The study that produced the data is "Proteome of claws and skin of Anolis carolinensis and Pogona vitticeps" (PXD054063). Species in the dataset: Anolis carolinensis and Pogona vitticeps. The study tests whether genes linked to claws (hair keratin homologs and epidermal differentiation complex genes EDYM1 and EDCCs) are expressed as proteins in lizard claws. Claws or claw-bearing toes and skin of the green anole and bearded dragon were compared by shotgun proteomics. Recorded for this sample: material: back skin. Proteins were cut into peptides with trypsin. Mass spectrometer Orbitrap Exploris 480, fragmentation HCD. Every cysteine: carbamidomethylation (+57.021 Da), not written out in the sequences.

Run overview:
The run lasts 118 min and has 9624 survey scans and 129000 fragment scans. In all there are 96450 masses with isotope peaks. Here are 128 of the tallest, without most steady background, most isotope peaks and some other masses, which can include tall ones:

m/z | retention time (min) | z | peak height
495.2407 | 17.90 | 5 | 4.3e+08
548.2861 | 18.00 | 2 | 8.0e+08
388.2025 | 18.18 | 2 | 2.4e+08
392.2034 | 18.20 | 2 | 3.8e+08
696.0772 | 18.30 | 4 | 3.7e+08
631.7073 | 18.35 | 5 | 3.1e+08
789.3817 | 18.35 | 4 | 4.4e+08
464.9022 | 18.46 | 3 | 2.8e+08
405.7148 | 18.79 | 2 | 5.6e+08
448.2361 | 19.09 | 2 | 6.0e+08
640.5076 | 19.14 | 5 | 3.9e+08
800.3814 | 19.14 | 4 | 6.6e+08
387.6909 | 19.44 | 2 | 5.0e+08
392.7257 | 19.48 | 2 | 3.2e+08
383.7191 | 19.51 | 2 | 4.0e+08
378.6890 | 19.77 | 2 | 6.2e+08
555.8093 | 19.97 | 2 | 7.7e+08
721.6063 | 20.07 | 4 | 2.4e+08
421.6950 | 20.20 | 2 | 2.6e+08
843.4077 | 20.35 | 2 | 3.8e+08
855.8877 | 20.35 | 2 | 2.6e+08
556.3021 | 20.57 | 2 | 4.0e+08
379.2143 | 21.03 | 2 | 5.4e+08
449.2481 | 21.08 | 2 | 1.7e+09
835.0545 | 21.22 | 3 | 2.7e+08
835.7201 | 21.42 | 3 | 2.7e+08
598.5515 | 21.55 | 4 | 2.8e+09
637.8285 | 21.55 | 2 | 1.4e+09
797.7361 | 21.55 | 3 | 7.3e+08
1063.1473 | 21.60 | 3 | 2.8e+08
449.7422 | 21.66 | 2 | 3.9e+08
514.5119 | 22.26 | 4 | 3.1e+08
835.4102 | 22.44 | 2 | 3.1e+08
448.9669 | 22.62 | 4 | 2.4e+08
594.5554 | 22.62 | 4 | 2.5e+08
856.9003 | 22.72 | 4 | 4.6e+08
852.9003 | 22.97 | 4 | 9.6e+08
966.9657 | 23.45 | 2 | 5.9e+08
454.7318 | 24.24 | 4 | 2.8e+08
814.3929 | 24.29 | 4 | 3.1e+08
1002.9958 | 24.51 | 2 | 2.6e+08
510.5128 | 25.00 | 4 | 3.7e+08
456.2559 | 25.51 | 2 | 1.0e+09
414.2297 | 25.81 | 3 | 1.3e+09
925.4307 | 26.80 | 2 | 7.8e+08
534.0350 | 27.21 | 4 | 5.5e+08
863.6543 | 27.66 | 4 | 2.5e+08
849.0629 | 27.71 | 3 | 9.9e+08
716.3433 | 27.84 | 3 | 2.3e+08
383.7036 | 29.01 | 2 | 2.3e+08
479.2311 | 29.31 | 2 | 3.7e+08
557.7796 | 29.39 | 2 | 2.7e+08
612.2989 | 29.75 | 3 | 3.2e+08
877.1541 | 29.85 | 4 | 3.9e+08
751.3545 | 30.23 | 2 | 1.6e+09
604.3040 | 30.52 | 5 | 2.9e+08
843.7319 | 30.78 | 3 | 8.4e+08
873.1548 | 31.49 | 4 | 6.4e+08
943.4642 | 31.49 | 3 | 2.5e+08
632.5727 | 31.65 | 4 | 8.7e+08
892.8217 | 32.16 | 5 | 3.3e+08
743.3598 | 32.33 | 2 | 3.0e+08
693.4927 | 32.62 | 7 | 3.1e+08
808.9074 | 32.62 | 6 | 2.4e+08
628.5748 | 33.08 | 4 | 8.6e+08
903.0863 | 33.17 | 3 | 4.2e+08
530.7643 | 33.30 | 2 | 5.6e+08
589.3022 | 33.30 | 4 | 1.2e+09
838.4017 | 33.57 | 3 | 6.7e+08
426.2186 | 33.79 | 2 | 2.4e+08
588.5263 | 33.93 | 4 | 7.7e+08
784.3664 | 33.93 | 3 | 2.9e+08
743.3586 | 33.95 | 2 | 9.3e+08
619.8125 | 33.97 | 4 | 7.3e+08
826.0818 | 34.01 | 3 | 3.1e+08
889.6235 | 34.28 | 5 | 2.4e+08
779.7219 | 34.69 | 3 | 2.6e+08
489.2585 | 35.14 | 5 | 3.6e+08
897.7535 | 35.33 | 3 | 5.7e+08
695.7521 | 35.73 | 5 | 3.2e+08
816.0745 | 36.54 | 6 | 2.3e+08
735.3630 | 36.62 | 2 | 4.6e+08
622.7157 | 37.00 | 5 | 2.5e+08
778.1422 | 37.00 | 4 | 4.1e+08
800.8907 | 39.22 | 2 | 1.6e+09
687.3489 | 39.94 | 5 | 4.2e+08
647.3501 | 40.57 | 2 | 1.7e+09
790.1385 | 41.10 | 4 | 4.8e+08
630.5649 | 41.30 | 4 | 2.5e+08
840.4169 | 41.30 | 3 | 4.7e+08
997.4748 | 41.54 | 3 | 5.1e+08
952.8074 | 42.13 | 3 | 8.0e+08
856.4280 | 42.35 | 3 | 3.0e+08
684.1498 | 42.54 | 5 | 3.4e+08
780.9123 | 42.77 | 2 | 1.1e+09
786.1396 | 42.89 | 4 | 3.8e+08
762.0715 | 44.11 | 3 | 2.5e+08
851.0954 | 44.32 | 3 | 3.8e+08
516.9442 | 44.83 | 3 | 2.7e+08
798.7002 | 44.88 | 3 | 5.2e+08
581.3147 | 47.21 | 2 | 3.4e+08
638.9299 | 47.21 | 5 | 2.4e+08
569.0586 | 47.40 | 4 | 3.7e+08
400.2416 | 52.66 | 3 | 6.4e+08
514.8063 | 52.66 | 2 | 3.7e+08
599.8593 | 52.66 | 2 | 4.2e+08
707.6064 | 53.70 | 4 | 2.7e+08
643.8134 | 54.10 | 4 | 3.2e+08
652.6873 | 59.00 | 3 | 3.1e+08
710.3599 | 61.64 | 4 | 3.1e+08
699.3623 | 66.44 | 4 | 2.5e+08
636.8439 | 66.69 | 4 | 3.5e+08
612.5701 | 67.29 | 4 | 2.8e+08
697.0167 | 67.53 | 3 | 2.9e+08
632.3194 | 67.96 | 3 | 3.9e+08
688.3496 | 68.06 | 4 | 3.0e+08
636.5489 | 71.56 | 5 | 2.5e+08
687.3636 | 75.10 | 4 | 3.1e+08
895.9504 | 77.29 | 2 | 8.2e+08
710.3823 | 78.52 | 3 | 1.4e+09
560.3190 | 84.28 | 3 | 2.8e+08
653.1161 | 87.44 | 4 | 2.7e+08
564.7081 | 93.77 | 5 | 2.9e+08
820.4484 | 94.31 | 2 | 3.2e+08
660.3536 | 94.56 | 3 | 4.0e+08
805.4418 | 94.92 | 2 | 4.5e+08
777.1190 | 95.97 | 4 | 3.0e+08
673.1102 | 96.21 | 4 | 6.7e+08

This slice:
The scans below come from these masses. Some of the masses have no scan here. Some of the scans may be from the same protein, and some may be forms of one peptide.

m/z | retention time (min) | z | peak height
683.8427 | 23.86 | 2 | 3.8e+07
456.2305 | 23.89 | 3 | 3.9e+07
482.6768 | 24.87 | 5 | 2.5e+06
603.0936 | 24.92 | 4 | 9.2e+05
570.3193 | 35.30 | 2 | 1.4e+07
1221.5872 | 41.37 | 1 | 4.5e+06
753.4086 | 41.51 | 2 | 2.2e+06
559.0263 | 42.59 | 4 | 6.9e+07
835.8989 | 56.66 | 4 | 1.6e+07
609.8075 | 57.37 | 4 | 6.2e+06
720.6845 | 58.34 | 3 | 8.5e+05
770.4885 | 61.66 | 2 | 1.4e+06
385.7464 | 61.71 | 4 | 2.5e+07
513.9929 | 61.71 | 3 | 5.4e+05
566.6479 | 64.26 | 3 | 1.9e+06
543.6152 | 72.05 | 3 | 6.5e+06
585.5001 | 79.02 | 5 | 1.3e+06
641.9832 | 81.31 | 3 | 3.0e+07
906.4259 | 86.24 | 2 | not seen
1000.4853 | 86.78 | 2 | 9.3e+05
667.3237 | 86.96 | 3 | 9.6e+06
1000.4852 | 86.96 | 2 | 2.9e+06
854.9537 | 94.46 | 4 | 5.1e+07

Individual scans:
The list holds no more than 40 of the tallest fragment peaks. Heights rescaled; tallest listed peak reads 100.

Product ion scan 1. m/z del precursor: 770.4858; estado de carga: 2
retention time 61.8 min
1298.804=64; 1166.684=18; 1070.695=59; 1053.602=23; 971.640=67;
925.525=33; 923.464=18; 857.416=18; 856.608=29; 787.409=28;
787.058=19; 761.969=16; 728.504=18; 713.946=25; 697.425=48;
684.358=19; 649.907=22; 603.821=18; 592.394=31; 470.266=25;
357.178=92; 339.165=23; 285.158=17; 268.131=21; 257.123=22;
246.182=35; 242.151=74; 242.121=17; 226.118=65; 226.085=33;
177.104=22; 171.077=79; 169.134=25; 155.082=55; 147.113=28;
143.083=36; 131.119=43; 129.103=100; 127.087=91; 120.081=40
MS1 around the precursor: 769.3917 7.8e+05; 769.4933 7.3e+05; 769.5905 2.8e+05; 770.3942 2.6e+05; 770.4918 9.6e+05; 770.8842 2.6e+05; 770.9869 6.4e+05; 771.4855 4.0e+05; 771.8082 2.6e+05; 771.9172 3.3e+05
Suggested sequence: LQDLVDKLQLKVK (90%)
Fragment ions: 147.113 (y1), 246.182 (y2), 728.504 (y6), 856.608 (y7), 1070.695 (y9), 592.394 (y10^2), 1298.804 (y11), 649.907 (y11^2), 242.151 (b2), 357.178 (b3), 470.266 (b4), 684.358 (b6), 1053.602 (b9), 1166.684 (b10), 697.425 (b12^2), 129.103 (y1-H2O), 339.165 (b3-H2O), 761.969 (precursor-NH3^2)

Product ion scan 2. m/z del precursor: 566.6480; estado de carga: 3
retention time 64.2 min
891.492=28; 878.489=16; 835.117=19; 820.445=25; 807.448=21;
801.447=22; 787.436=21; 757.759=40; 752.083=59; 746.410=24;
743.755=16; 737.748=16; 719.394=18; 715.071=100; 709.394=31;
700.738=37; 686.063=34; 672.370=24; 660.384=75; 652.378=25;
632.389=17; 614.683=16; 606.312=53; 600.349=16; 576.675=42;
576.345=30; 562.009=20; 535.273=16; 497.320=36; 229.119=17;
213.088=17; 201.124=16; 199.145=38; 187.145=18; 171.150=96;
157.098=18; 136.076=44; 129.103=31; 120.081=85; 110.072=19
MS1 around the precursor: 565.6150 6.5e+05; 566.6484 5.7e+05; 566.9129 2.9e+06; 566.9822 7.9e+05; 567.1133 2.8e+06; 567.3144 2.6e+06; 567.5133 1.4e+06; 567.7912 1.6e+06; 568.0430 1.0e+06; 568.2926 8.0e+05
Suggested sequence: RVIQYFATIATTGEK (99%)
Fragment ions: 535.273 (y5), 606.312 (y6), 719.394 (y7), 820.445 (y8), 497.320 (b4), 660.384 (b5), 807.448 (b6), 878.489 (b7), 129.103 (y1-H2O), 120.081 (b2-NH3^2), 632.389 (a5), 136.076 (imm Y)

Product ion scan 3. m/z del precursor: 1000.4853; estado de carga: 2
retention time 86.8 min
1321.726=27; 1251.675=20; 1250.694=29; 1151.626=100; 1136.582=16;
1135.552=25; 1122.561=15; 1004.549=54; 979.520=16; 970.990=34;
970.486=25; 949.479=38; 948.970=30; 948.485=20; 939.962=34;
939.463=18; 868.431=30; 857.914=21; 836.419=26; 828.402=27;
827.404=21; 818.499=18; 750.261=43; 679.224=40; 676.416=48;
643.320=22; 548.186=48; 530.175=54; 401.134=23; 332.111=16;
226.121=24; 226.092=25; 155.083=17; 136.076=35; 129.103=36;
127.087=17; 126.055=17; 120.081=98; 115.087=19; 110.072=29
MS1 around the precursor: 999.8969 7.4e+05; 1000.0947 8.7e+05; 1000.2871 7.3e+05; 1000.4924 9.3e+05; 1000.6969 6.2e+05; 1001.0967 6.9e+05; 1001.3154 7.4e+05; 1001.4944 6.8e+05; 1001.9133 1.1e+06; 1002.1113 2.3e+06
Suggested sequence: (+42.01)-SSDSEMAVFGEAAPYLRK (90%)
Fragment ions: 676.416 (y5), 818.499 (y7), 1004.549 (y9), 1151.626 (y10), 1250.694 (y11), 1321.726 (y12), 332.111 (b3), 548.186 (b5), 679.224 (b6), 750.261 (b7), 129.103 (y1-H2O), 401.134 (b4-H2O), 530.175 (b5-H2O), 120.081 (imm F), 136.076 (imm Y)

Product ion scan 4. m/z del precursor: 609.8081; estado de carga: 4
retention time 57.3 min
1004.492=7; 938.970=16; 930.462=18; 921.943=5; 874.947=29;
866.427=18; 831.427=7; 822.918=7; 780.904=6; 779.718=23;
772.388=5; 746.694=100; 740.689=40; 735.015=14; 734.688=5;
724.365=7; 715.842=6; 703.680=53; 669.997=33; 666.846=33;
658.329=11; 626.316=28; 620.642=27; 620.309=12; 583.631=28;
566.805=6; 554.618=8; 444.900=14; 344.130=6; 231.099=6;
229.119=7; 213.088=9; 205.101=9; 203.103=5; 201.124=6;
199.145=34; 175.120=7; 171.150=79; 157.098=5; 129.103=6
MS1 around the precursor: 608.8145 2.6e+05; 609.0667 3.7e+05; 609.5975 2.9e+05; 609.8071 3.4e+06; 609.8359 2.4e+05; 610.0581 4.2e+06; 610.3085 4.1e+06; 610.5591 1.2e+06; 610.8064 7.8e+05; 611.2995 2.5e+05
Suggested sequence: VVETMQSTLDAEIRSRNEAMR (99%)
Fragment ions: 175.120 (y1), 566.805 (y9^2), 666.846 (y11^2), 444.900 (y11^3), 724.365 (y12^2), 780.904 (y13^2), 831.427 (y14^2), 554.618 (y14^3), 874.947 (y15^2), 583.631 (y15^3), 938.970 (y16^2), 626.316 (y16^3), 1004.492 (y17^2), 669.997 (y17^3), 703.680 (y18^3), 746.694 (y19^3), 779.718 (y20^3), 199.145 (b2), 658.329 (y11-NH3^2), 715.842 (y12-NH3^2), 772.388 (y13-NH3^2), 822.918 (y14-NH3^2), 866.427 (y15-NH3^2), 930.462 (y16-NH3^2), 171.150 (a2), 201.124 (int VE-CO), 203.103 (int ET-CO), 213.088 (int ET-H2O), 229.119 (int VE), 231.099 (int ET)

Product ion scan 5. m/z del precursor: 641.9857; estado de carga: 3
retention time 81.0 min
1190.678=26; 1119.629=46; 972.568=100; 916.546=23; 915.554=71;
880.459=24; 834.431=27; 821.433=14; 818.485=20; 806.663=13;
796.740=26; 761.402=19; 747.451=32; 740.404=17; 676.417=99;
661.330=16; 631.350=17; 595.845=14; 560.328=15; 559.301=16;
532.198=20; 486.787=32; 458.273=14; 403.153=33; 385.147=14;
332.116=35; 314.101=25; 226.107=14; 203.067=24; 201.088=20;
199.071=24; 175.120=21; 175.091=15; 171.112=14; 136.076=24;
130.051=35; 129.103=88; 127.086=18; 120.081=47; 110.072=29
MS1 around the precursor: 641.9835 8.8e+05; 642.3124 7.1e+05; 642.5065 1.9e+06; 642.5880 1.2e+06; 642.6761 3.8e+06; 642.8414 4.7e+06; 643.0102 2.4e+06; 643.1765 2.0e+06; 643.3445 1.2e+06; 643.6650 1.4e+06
Suggested sequence: (+42.01)-SSDAEMAAFGPAAPYLRK (99%)
Fragment ions: 676.417 (y5), 747.451 (y6), 818.485 (y7), 915.554 (y8), 458.273 (y8^2), 972.568 (y9), 486.787 (y9^2), 1119.629 (y10), 560.328 (y10^2), 1190.678 (y11), 595.845 (y11^2), 631.350 (y12^2), 761.402 (y14^2), 130.051 (b1), 332.116 (b3), 403.153 (b4), 532.198 (b5), 129.103 (y1-H2O), 199.071 (b2-H2O), 314.101 (b3-H2O), 201.088 (int AE), 203.067 (int SD), 120.081 (imm F), 136.076 (imm Y)

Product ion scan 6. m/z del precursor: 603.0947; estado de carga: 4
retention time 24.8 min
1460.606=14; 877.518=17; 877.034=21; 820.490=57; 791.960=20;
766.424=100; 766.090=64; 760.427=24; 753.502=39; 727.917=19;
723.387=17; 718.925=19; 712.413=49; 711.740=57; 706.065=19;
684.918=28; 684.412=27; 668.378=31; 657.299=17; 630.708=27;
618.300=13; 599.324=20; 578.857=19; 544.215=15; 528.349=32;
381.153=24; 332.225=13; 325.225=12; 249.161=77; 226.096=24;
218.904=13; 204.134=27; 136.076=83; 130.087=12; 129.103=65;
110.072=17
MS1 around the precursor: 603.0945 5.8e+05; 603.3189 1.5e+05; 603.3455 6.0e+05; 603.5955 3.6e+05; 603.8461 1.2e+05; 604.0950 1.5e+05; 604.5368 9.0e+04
Suggested sequence: LYDQHIGKSPNFQKPKPVKGK (99%)
Fragment ions: 204.134 (y2), 332.225 (y3), 528.349 (y5), 753.502 (y7), 578.857 (y10^2), 684.412 (y12^2), 727.917 (y13^2), 791.960 (y14^2), 820.490 (y15^2), 877.034 (y16^2), 630.708 (y17^3), 711.740 (y19^3), 766.090 (y20^3), 657.299 (b5), 129.103 (y1-H2O), 130.087 (y1-NH3), 718.925 (y13-H2O^2), 618.300 (b11-H2O^2), 249.161 (a2), 325.225 (int KPV), 381.153 (int DQH), 544.215 (int YDQH), 110.072 (imm H), 136.076 (imm Y), 684.918 (y12^2 M+1), 766.424 (y20^3 M+1)

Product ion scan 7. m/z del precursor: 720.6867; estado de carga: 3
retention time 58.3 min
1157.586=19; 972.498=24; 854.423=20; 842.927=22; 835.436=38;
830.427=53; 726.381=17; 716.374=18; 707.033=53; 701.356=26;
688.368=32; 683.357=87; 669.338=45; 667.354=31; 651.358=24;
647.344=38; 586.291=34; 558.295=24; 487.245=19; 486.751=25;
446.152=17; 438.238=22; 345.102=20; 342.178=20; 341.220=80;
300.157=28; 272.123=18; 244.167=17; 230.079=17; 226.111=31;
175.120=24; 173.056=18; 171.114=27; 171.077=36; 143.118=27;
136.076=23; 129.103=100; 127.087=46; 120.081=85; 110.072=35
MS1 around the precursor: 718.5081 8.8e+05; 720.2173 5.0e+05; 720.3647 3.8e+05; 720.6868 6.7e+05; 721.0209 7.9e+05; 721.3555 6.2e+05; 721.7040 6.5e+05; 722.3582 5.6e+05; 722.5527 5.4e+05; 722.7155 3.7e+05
Suggested sequence: DGGDTVTVKDDQVFPMNPPK (90%)
Fragment ions: 244.167 (y2), 341.220 (y3), 171.114 (y3^2), 683.357 (y6), 342.178 (y6^2), 830.427 (y7), 173.056 (b2), 230.079 (b3), 345.102 (b4), 446.152 (b5), 129.103 (y1-H2O), 438.238 (y4-NH3), 120.081 (imm F)

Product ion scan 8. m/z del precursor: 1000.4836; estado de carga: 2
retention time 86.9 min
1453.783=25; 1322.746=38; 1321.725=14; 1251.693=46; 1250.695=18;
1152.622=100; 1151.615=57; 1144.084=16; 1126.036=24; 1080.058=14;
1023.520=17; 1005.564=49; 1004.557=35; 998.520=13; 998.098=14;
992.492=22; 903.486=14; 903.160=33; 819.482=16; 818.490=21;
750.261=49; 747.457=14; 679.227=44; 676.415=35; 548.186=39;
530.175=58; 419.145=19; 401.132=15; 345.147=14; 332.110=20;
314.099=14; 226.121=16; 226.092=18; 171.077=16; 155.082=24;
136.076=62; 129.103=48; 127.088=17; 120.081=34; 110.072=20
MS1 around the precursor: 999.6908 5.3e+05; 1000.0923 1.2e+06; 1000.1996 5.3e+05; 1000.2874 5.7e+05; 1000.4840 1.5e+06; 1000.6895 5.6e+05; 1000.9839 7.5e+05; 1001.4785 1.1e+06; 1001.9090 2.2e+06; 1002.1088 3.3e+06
Same precursor as scan 3 and at about the same time. Recurring here: scan 3's b6, b7, y5, y7, y9, y10, y11 and y12.
Suggested sequence: (+42.01)-SSDSEMAVFGEAAPYLRK (99%)
Fragment ions: 676.415 (y5), 747.457 (y6), 818.490 (y7), 1004.557 (y9), 1151.615 (y10), 1250.695 (y11), 1321.725 (y12), 332.110 (b3), 419.145 (b4), 548.186 (b5), 679.227 (b6), 750.261 (b7), 129.103 (y1-H2O), 314.099 (b3-H2O), 401.132 (b4-H2O), 530.175 (b5-H2O), 120.081 (imm F), 136.076 (imm Y)

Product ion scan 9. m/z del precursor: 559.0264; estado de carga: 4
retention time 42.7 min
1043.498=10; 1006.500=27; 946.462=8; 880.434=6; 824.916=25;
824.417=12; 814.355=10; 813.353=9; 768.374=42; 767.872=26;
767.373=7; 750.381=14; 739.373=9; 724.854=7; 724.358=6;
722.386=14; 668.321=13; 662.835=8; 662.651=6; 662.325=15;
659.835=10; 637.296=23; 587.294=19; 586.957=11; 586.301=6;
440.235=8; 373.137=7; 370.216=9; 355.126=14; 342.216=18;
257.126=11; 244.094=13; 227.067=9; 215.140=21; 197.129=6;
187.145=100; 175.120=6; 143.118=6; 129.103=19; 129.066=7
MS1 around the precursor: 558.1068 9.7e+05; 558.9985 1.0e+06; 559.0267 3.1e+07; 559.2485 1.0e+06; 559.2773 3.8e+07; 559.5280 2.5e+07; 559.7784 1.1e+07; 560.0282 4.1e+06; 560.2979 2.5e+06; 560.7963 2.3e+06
Suggested sequence: TLEDQLSEFKTKDEEHQR (90%)
Fragment ions: 175.120 (y1), 440.235 (y3), 813.353 (y6), 767.373 (y12^2), 215.140 (b2), 197.129 (b2-H2O), 587.294 (b10-H2O^2), 187.145 (a2), 355.126 (int EDQ-H2O), 373.137 (int EDQ), 814.355 (y6 M+1)

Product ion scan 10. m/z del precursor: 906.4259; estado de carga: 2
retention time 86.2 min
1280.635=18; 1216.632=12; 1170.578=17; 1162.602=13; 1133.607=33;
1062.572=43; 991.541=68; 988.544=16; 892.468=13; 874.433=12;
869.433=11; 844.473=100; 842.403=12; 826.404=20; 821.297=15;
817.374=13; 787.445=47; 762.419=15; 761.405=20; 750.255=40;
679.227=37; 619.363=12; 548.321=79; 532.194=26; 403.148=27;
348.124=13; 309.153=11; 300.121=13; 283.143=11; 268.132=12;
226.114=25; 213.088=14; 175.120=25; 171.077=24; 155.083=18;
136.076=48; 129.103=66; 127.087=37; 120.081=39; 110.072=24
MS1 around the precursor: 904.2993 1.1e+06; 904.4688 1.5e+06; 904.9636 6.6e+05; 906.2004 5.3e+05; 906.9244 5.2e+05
Suggested sequence: (+42.01)-SSDAEM(+15.99)AAFGPAAPYLR (99%)
Fragment ions: 175.120 (y1), 548.321 (y4), 619.363 (y5), 787.445 (y7), 844.473 (y8), 991.541 (y9), 1062.572 (y10), 1133.607 (y11), 1280.635 (y12), 403.148 (b4), 532.194 (b5), 679.227 (b6), 750.255 (b7), 821.297 (b8), 127.087 (int GP-CO), 155.083 (int GP), 348.124 (int AEM(+15.99)), 120.081 (imm F), 136.076 (imm Y)

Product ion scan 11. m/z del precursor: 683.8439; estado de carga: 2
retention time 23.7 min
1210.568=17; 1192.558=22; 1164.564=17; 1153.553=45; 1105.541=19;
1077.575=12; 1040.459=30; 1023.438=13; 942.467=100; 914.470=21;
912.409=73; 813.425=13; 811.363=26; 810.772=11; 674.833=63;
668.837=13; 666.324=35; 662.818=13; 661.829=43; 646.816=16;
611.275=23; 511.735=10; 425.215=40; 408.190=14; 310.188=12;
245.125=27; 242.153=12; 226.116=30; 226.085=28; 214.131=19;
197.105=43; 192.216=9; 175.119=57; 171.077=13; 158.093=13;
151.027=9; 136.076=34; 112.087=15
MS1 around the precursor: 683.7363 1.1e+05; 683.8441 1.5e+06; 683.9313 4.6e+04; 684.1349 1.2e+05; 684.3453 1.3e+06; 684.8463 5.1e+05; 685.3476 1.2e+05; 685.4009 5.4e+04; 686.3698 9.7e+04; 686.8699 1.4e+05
Suggested sequence: GRLQTEAGEYSR (99%)
Fragment ions: 175.119 (y1), 425.215 (y3), 611.275 (y5), 811.363 (y7), 912.409 (y8), 1040.459 (y9), 1153.553 (y10), 214.131 (b2), 813.425 (b8), 942.467 (b9), 1105.541 (b10), 1192.558 (b11), 158.093 (y1-NH3), 245.125 (y2-NH3), 408.190 (y3-NH3), 1023.438 (y9-NH3), 511.735 (y9-H2O^2), 646.816 (y11-NH3^2), 197.105 (b2-NH3), 310.188 (b3-NH3), 914.470 (a9), 1164.564 (a11), 674.833 (precursor-H2O^2), 242.153 (int LQ), 112.087 (imm R-NH3), 136.076 (imm Y)

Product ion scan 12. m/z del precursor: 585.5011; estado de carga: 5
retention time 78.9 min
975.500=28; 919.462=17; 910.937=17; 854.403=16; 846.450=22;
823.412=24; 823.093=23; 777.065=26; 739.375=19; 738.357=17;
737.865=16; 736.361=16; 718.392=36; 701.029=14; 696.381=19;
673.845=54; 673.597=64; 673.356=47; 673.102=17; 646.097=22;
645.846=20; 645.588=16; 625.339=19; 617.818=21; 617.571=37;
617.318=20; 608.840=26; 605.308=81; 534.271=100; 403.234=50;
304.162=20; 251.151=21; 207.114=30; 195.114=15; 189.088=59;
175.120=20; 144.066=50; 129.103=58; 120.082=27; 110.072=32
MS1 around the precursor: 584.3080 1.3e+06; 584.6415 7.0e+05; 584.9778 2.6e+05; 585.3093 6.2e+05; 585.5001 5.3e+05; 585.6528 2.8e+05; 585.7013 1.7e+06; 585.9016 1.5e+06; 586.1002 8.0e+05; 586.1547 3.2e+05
Suggested sequence: DTQLHLDDALRGQEDLKEQLAMVER (99%)
Fragment ions: 175.120 (y1), 304.162 (y2), 403.234 (y3), 534.271 (y4), 605.308 (y5), 718.392 (y6), 846.450 (y7), 975.500 (y8), 608.840 (y10^2), 823.412 (y14^2), 701.029 (y18^3), 739.375 (y19^3), 777.065 (y20^3), 854.403 (b15^2), 910.937 (b16^2), 189.088 (a2), 251.151 (int LH), 110.072 (imm H)

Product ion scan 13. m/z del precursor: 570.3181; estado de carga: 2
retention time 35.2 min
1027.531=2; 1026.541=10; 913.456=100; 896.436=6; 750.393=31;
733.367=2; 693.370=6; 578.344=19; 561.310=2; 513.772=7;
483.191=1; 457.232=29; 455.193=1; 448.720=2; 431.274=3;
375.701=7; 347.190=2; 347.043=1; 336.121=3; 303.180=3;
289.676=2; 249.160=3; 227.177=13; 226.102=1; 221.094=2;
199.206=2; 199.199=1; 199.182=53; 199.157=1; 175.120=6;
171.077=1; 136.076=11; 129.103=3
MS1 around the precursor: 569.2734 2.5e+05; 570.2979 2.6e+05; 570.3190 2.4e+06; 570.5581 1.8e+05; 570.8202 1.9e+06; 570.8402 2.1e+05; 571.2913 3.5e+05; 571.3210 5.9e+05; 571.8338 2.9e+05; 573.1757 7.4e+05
Suggested sequence: IIYGDFKQR (50%); else ILYGDFKQR (50%)
Mass alone cannot separate the I and L versions.
Fragment ions (first sequence): 175.120 (y1), 303.180 (y2), 431.274 (y3), 578.344 (y4), 289.676 (y4^2), 693.370 (y5), 347.190 (y5^2), 750.393 (y6), 375.701 (y6^2), 913.456 (y7), 457.232 (y7^2), 1026.541 (y8), 513.772 (y8^2), 227.177 (b2), 733.367 (y6-NH3), 896.436 (y7-NH3), 448.720 (y7-NH3^2), 199.182 (a2), 561.310 (precursor-H2O^2), 221.094 (int YG), 336.121 (int YGD), 483.191 (int YGDF), 136.076 (imm Y)

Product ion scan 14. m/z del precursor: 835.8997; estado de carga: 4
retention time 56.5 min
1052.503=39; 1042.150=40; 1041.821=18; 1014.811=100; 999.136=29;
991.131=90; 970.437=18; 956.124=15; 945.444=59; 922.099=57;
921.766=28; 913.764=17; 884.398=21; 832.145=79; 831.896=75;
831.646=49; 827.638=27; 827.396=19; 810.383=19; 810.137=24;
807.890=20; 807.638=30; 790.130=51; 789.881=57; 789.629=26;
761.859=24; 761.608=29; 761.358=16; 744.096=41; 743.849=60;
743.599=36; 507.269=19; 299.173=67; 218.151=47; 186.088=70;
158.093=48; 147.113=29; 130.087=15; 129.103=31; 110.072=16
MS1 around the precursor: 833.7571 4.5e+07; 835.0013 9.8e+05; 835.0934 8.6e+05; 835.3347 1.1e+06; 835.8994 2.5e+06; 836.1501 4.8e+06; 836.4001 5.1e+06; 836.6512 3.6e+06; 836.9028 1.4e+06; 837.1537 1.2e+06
Suggested sequence: NALAHALQSSRHDCDLLREQYEEEQEAK (90%)
Fragment ions: 147.113 (y1), 218.151 (y2), 970.437 (y15^2), 921.766 (y22^3), 945.444 (y23^3), 991.131 (y24^3), 1014.811 (y25^3), 761.358 (y25^4), 1052.503 (y26^3), 789.629 (y26^4), 186.088 (b2), 299.173 (b3), 507.269 (b5), 956.124 (b24^3), 1041.821 (b26^3), 129.103 (y1-H2O), 130.087 (y1-NH3), 158.093 (a2), 831.646 (precursor-NH3^4), 110.072 (imm H), 761.608 (y25^4 M+1), 761.859 (y25^4 M+2), 789.881 (y26^4 M+1), 790.130 (y26^4 M+2), 831.896 (precursor-NH3^4 M+1), 832.145 (precursor-NH3^4 M+2), 922.099 (y22^3 M+1), 1042.150 (b26^3 M+1)

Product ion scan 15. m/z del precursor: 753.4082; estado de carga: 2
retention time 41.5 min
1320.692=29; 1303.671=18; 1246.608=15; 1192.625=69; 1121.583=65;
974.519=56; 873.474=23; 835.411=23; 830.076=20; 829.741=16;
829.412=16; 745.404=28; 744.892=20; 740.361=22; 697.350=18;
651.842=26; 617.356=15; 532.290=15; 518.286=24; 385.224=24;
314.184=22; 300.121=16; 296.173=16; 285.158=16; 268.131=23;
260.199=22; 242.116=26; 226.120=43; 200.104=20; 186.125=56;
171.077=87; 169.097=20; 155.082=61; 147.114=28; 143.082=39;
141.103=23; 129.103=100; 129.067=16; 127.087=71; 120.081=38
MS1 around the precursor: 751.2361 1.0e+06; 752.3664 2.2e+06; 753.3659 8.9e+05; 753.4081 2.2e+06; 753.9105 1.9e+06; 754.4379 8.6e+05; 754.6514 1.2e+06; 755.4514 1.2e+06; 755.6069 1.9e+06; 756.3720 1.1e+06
Suggested sequence: GKQAFTQQVEELK (99%)
Fragment ions: 147.114 (y1), 260.199 (y2), 518.286 (y4), 617.356 (y5), 745.404 (y6), 873.474 (y7), 974.519 (y8), 1121.583 (y9), 1192.625 (y10), 1320.692 (y11), 186.125 (b2), 314.184 (b3), 385.224 (b4), 532.290 (b5), 1246.608 (b11), 129.103 (y1-H2O), 1303.671 (y11-NH3), 651.842 (y11-H2O^2), 169.097 (b2-NH3), 296.173 (b3-H2O), 744.892 (precursor-NH3^2), 200.104 (int QA), 120.081 (imm F)

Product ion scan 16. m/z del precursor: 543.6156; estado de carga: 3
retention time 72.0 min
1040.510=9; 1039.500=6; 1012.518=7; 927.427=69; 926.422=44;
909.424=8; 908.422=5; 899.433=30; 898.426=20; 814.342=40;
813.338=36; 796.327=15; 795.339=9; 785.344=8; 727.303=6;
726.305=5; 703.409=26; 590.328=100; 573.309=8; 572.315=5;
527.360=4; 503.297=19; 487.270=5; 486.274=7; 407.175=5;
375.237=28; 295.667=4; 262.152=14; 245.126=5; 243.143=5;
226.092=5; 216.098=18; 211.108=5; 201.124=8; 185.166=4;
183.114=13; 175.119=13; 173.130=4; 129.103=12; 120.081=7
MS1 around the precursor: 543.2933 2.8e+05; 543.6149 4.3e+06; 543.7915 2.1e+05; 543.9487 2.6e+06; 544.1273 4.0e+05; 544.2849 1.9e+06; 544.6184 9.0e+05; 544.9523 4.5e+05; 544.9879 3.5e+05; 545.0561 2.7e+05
Suggested sequence: (-17.03)-QVDERDSLISQLSR (99%)
Fragment ions: 175.119 (y1), 262.152 (y2), 375.237 (y3), 503.297 (y4), 590.328 (y5), 295.667 (y5^2), 703.409 (y6), 211.108 (b2), 726.305 (b6), 813.338 (b7), 407.175 (b7^2), 926.422 (b8), 1039.500 (b9), 245.126 (y2-NH3), 486.274 (y4-NH3), 243.143 (y4-H2O^2), 572.315 (y5-H2O), 573.309 (y5-NH3), 795.339 (b7-H2O), 908.422 (b8-H2O), 183.114 (a2), 785.344 (a7), 898.426 (a8), 173.130 (int SL-CO), 201.124 (int SL), 216.098 (int SQ)

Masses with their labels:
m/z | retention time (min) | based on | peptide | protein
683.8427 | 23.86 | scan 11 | GRLQTEAGEYSR | a variant or close relative of Myosin-4-like (A0ABM5FMB9)
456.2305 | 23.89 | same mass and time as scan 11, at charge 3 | GRLQTEAGEYSR | a variant or close relative of Myosin-4-like (A0ABM5FMB9)
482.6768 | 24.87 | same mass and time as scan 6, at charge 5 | LYDQHIGKSPNFQKPKPVKGK | a variant or close relative of Myosin-4-like (A0ABM5FMB9)
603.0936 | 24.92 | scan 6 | LYDQHIGKSPNFQKPKPVKGK | a variant or close relative of Myosin-4-like (A0ABM5FMB9)
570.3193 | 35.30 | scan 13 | IIYGDFKQR (I or L uncertain) | a variant or close relative of Myosin-4-like (A0ABM5FMB9)
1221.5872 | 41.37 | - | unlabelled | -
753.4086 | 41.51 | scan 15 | GKQAFTQQVEELK | a variant or close relative of Myosin-4-like (A0ABM5FMB9)
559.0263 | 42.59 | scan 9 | TLEDQLSEFKTKDEEHQR | a variant or close relative of Myosin-4-like (A0ABM5FMB9)
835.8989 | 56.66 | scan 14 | NALAHALQSSRHDCDLLREQYEEEQEAK | a variant or close relative of Myosin-4-like (A0ABM5FMB9)
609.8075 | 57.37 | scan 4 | VVETMQSTLDAEIRSRNEAMR | a variant or close relative of Myosin-4-like (A0ABM5FMB9)
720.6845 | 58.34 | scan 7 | DGGDTVTVKDDQVFPMNPPK | a variant or close relative of Myosin-4-like (A0ABM5FMB9)
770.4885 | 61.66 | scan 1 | LQDLVDKLQLKVK | a variant or close relative of Myosin-4-like (A0ABM5FMB9)
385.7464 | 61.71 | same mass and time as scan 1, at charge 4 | LQDLVDKLQLKVK | a variant or close relative of Myosin-4-like (A0ABM5FMB9)
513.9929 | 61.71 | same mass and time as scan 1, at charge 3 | LQDLVDKLQLKVK | a variant or close relative of Myosin-4-like (A0ABM5FMB9)
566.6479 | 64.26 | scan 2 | RVIQYFATIATTGEK | a variant or close relative of Myosin-4-like (A0ABM5FMB9)
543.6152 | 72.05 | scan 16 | (-17.03)-QVDERDSLISQLSR | a variant or close relative of Myosin-4-like (A0ABM5FMB9)
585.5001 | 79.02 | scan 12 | DTQLHLDDALRGQEDLKEQLAMVER | a variant or close relative of Myosin-4-like (A0ABM5FMB9)
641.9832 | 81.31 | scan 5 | (+42.01)-SSDAEMAAFGPAAPYLRK | a variant or close relative of Myosin-4-like (A0ABM5FMB9)
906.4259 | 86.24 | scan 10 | (+42.01)-SSDAEM(+15.99)AAFGPAAPYLR | a variant or close relative of Myosin-4-like (A0ABM5FMB9)
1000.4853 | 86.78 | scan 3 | (+42.01)-SSDSEMAVFGEAAPYLRK | a variant or close relative of Myosin-4-like (A0ABM5FMB9)
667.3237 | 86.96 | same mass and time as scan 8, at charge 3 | (+42.01)-SSDSEMAVFGEAAPYLRK | a variant or close relative of Myosin-4-like (A0ABM5FMB9)
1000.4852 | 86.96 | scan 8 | (+42.01)-SSDSEMAVFGEAAPYLRK | a variant or close relative of Myosin-4-like (A0ABM5FMB9)
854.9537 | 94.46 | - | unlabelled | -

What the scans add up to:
- Scans 1, 2, 3, 4, 5, 6, 7, 8, 9, 10, 11, 12, 13, 14, 15 and 16: 15 peptides of Myosin-4-like (LOC110075058, A0ABM5FMB9) or of its close relatives.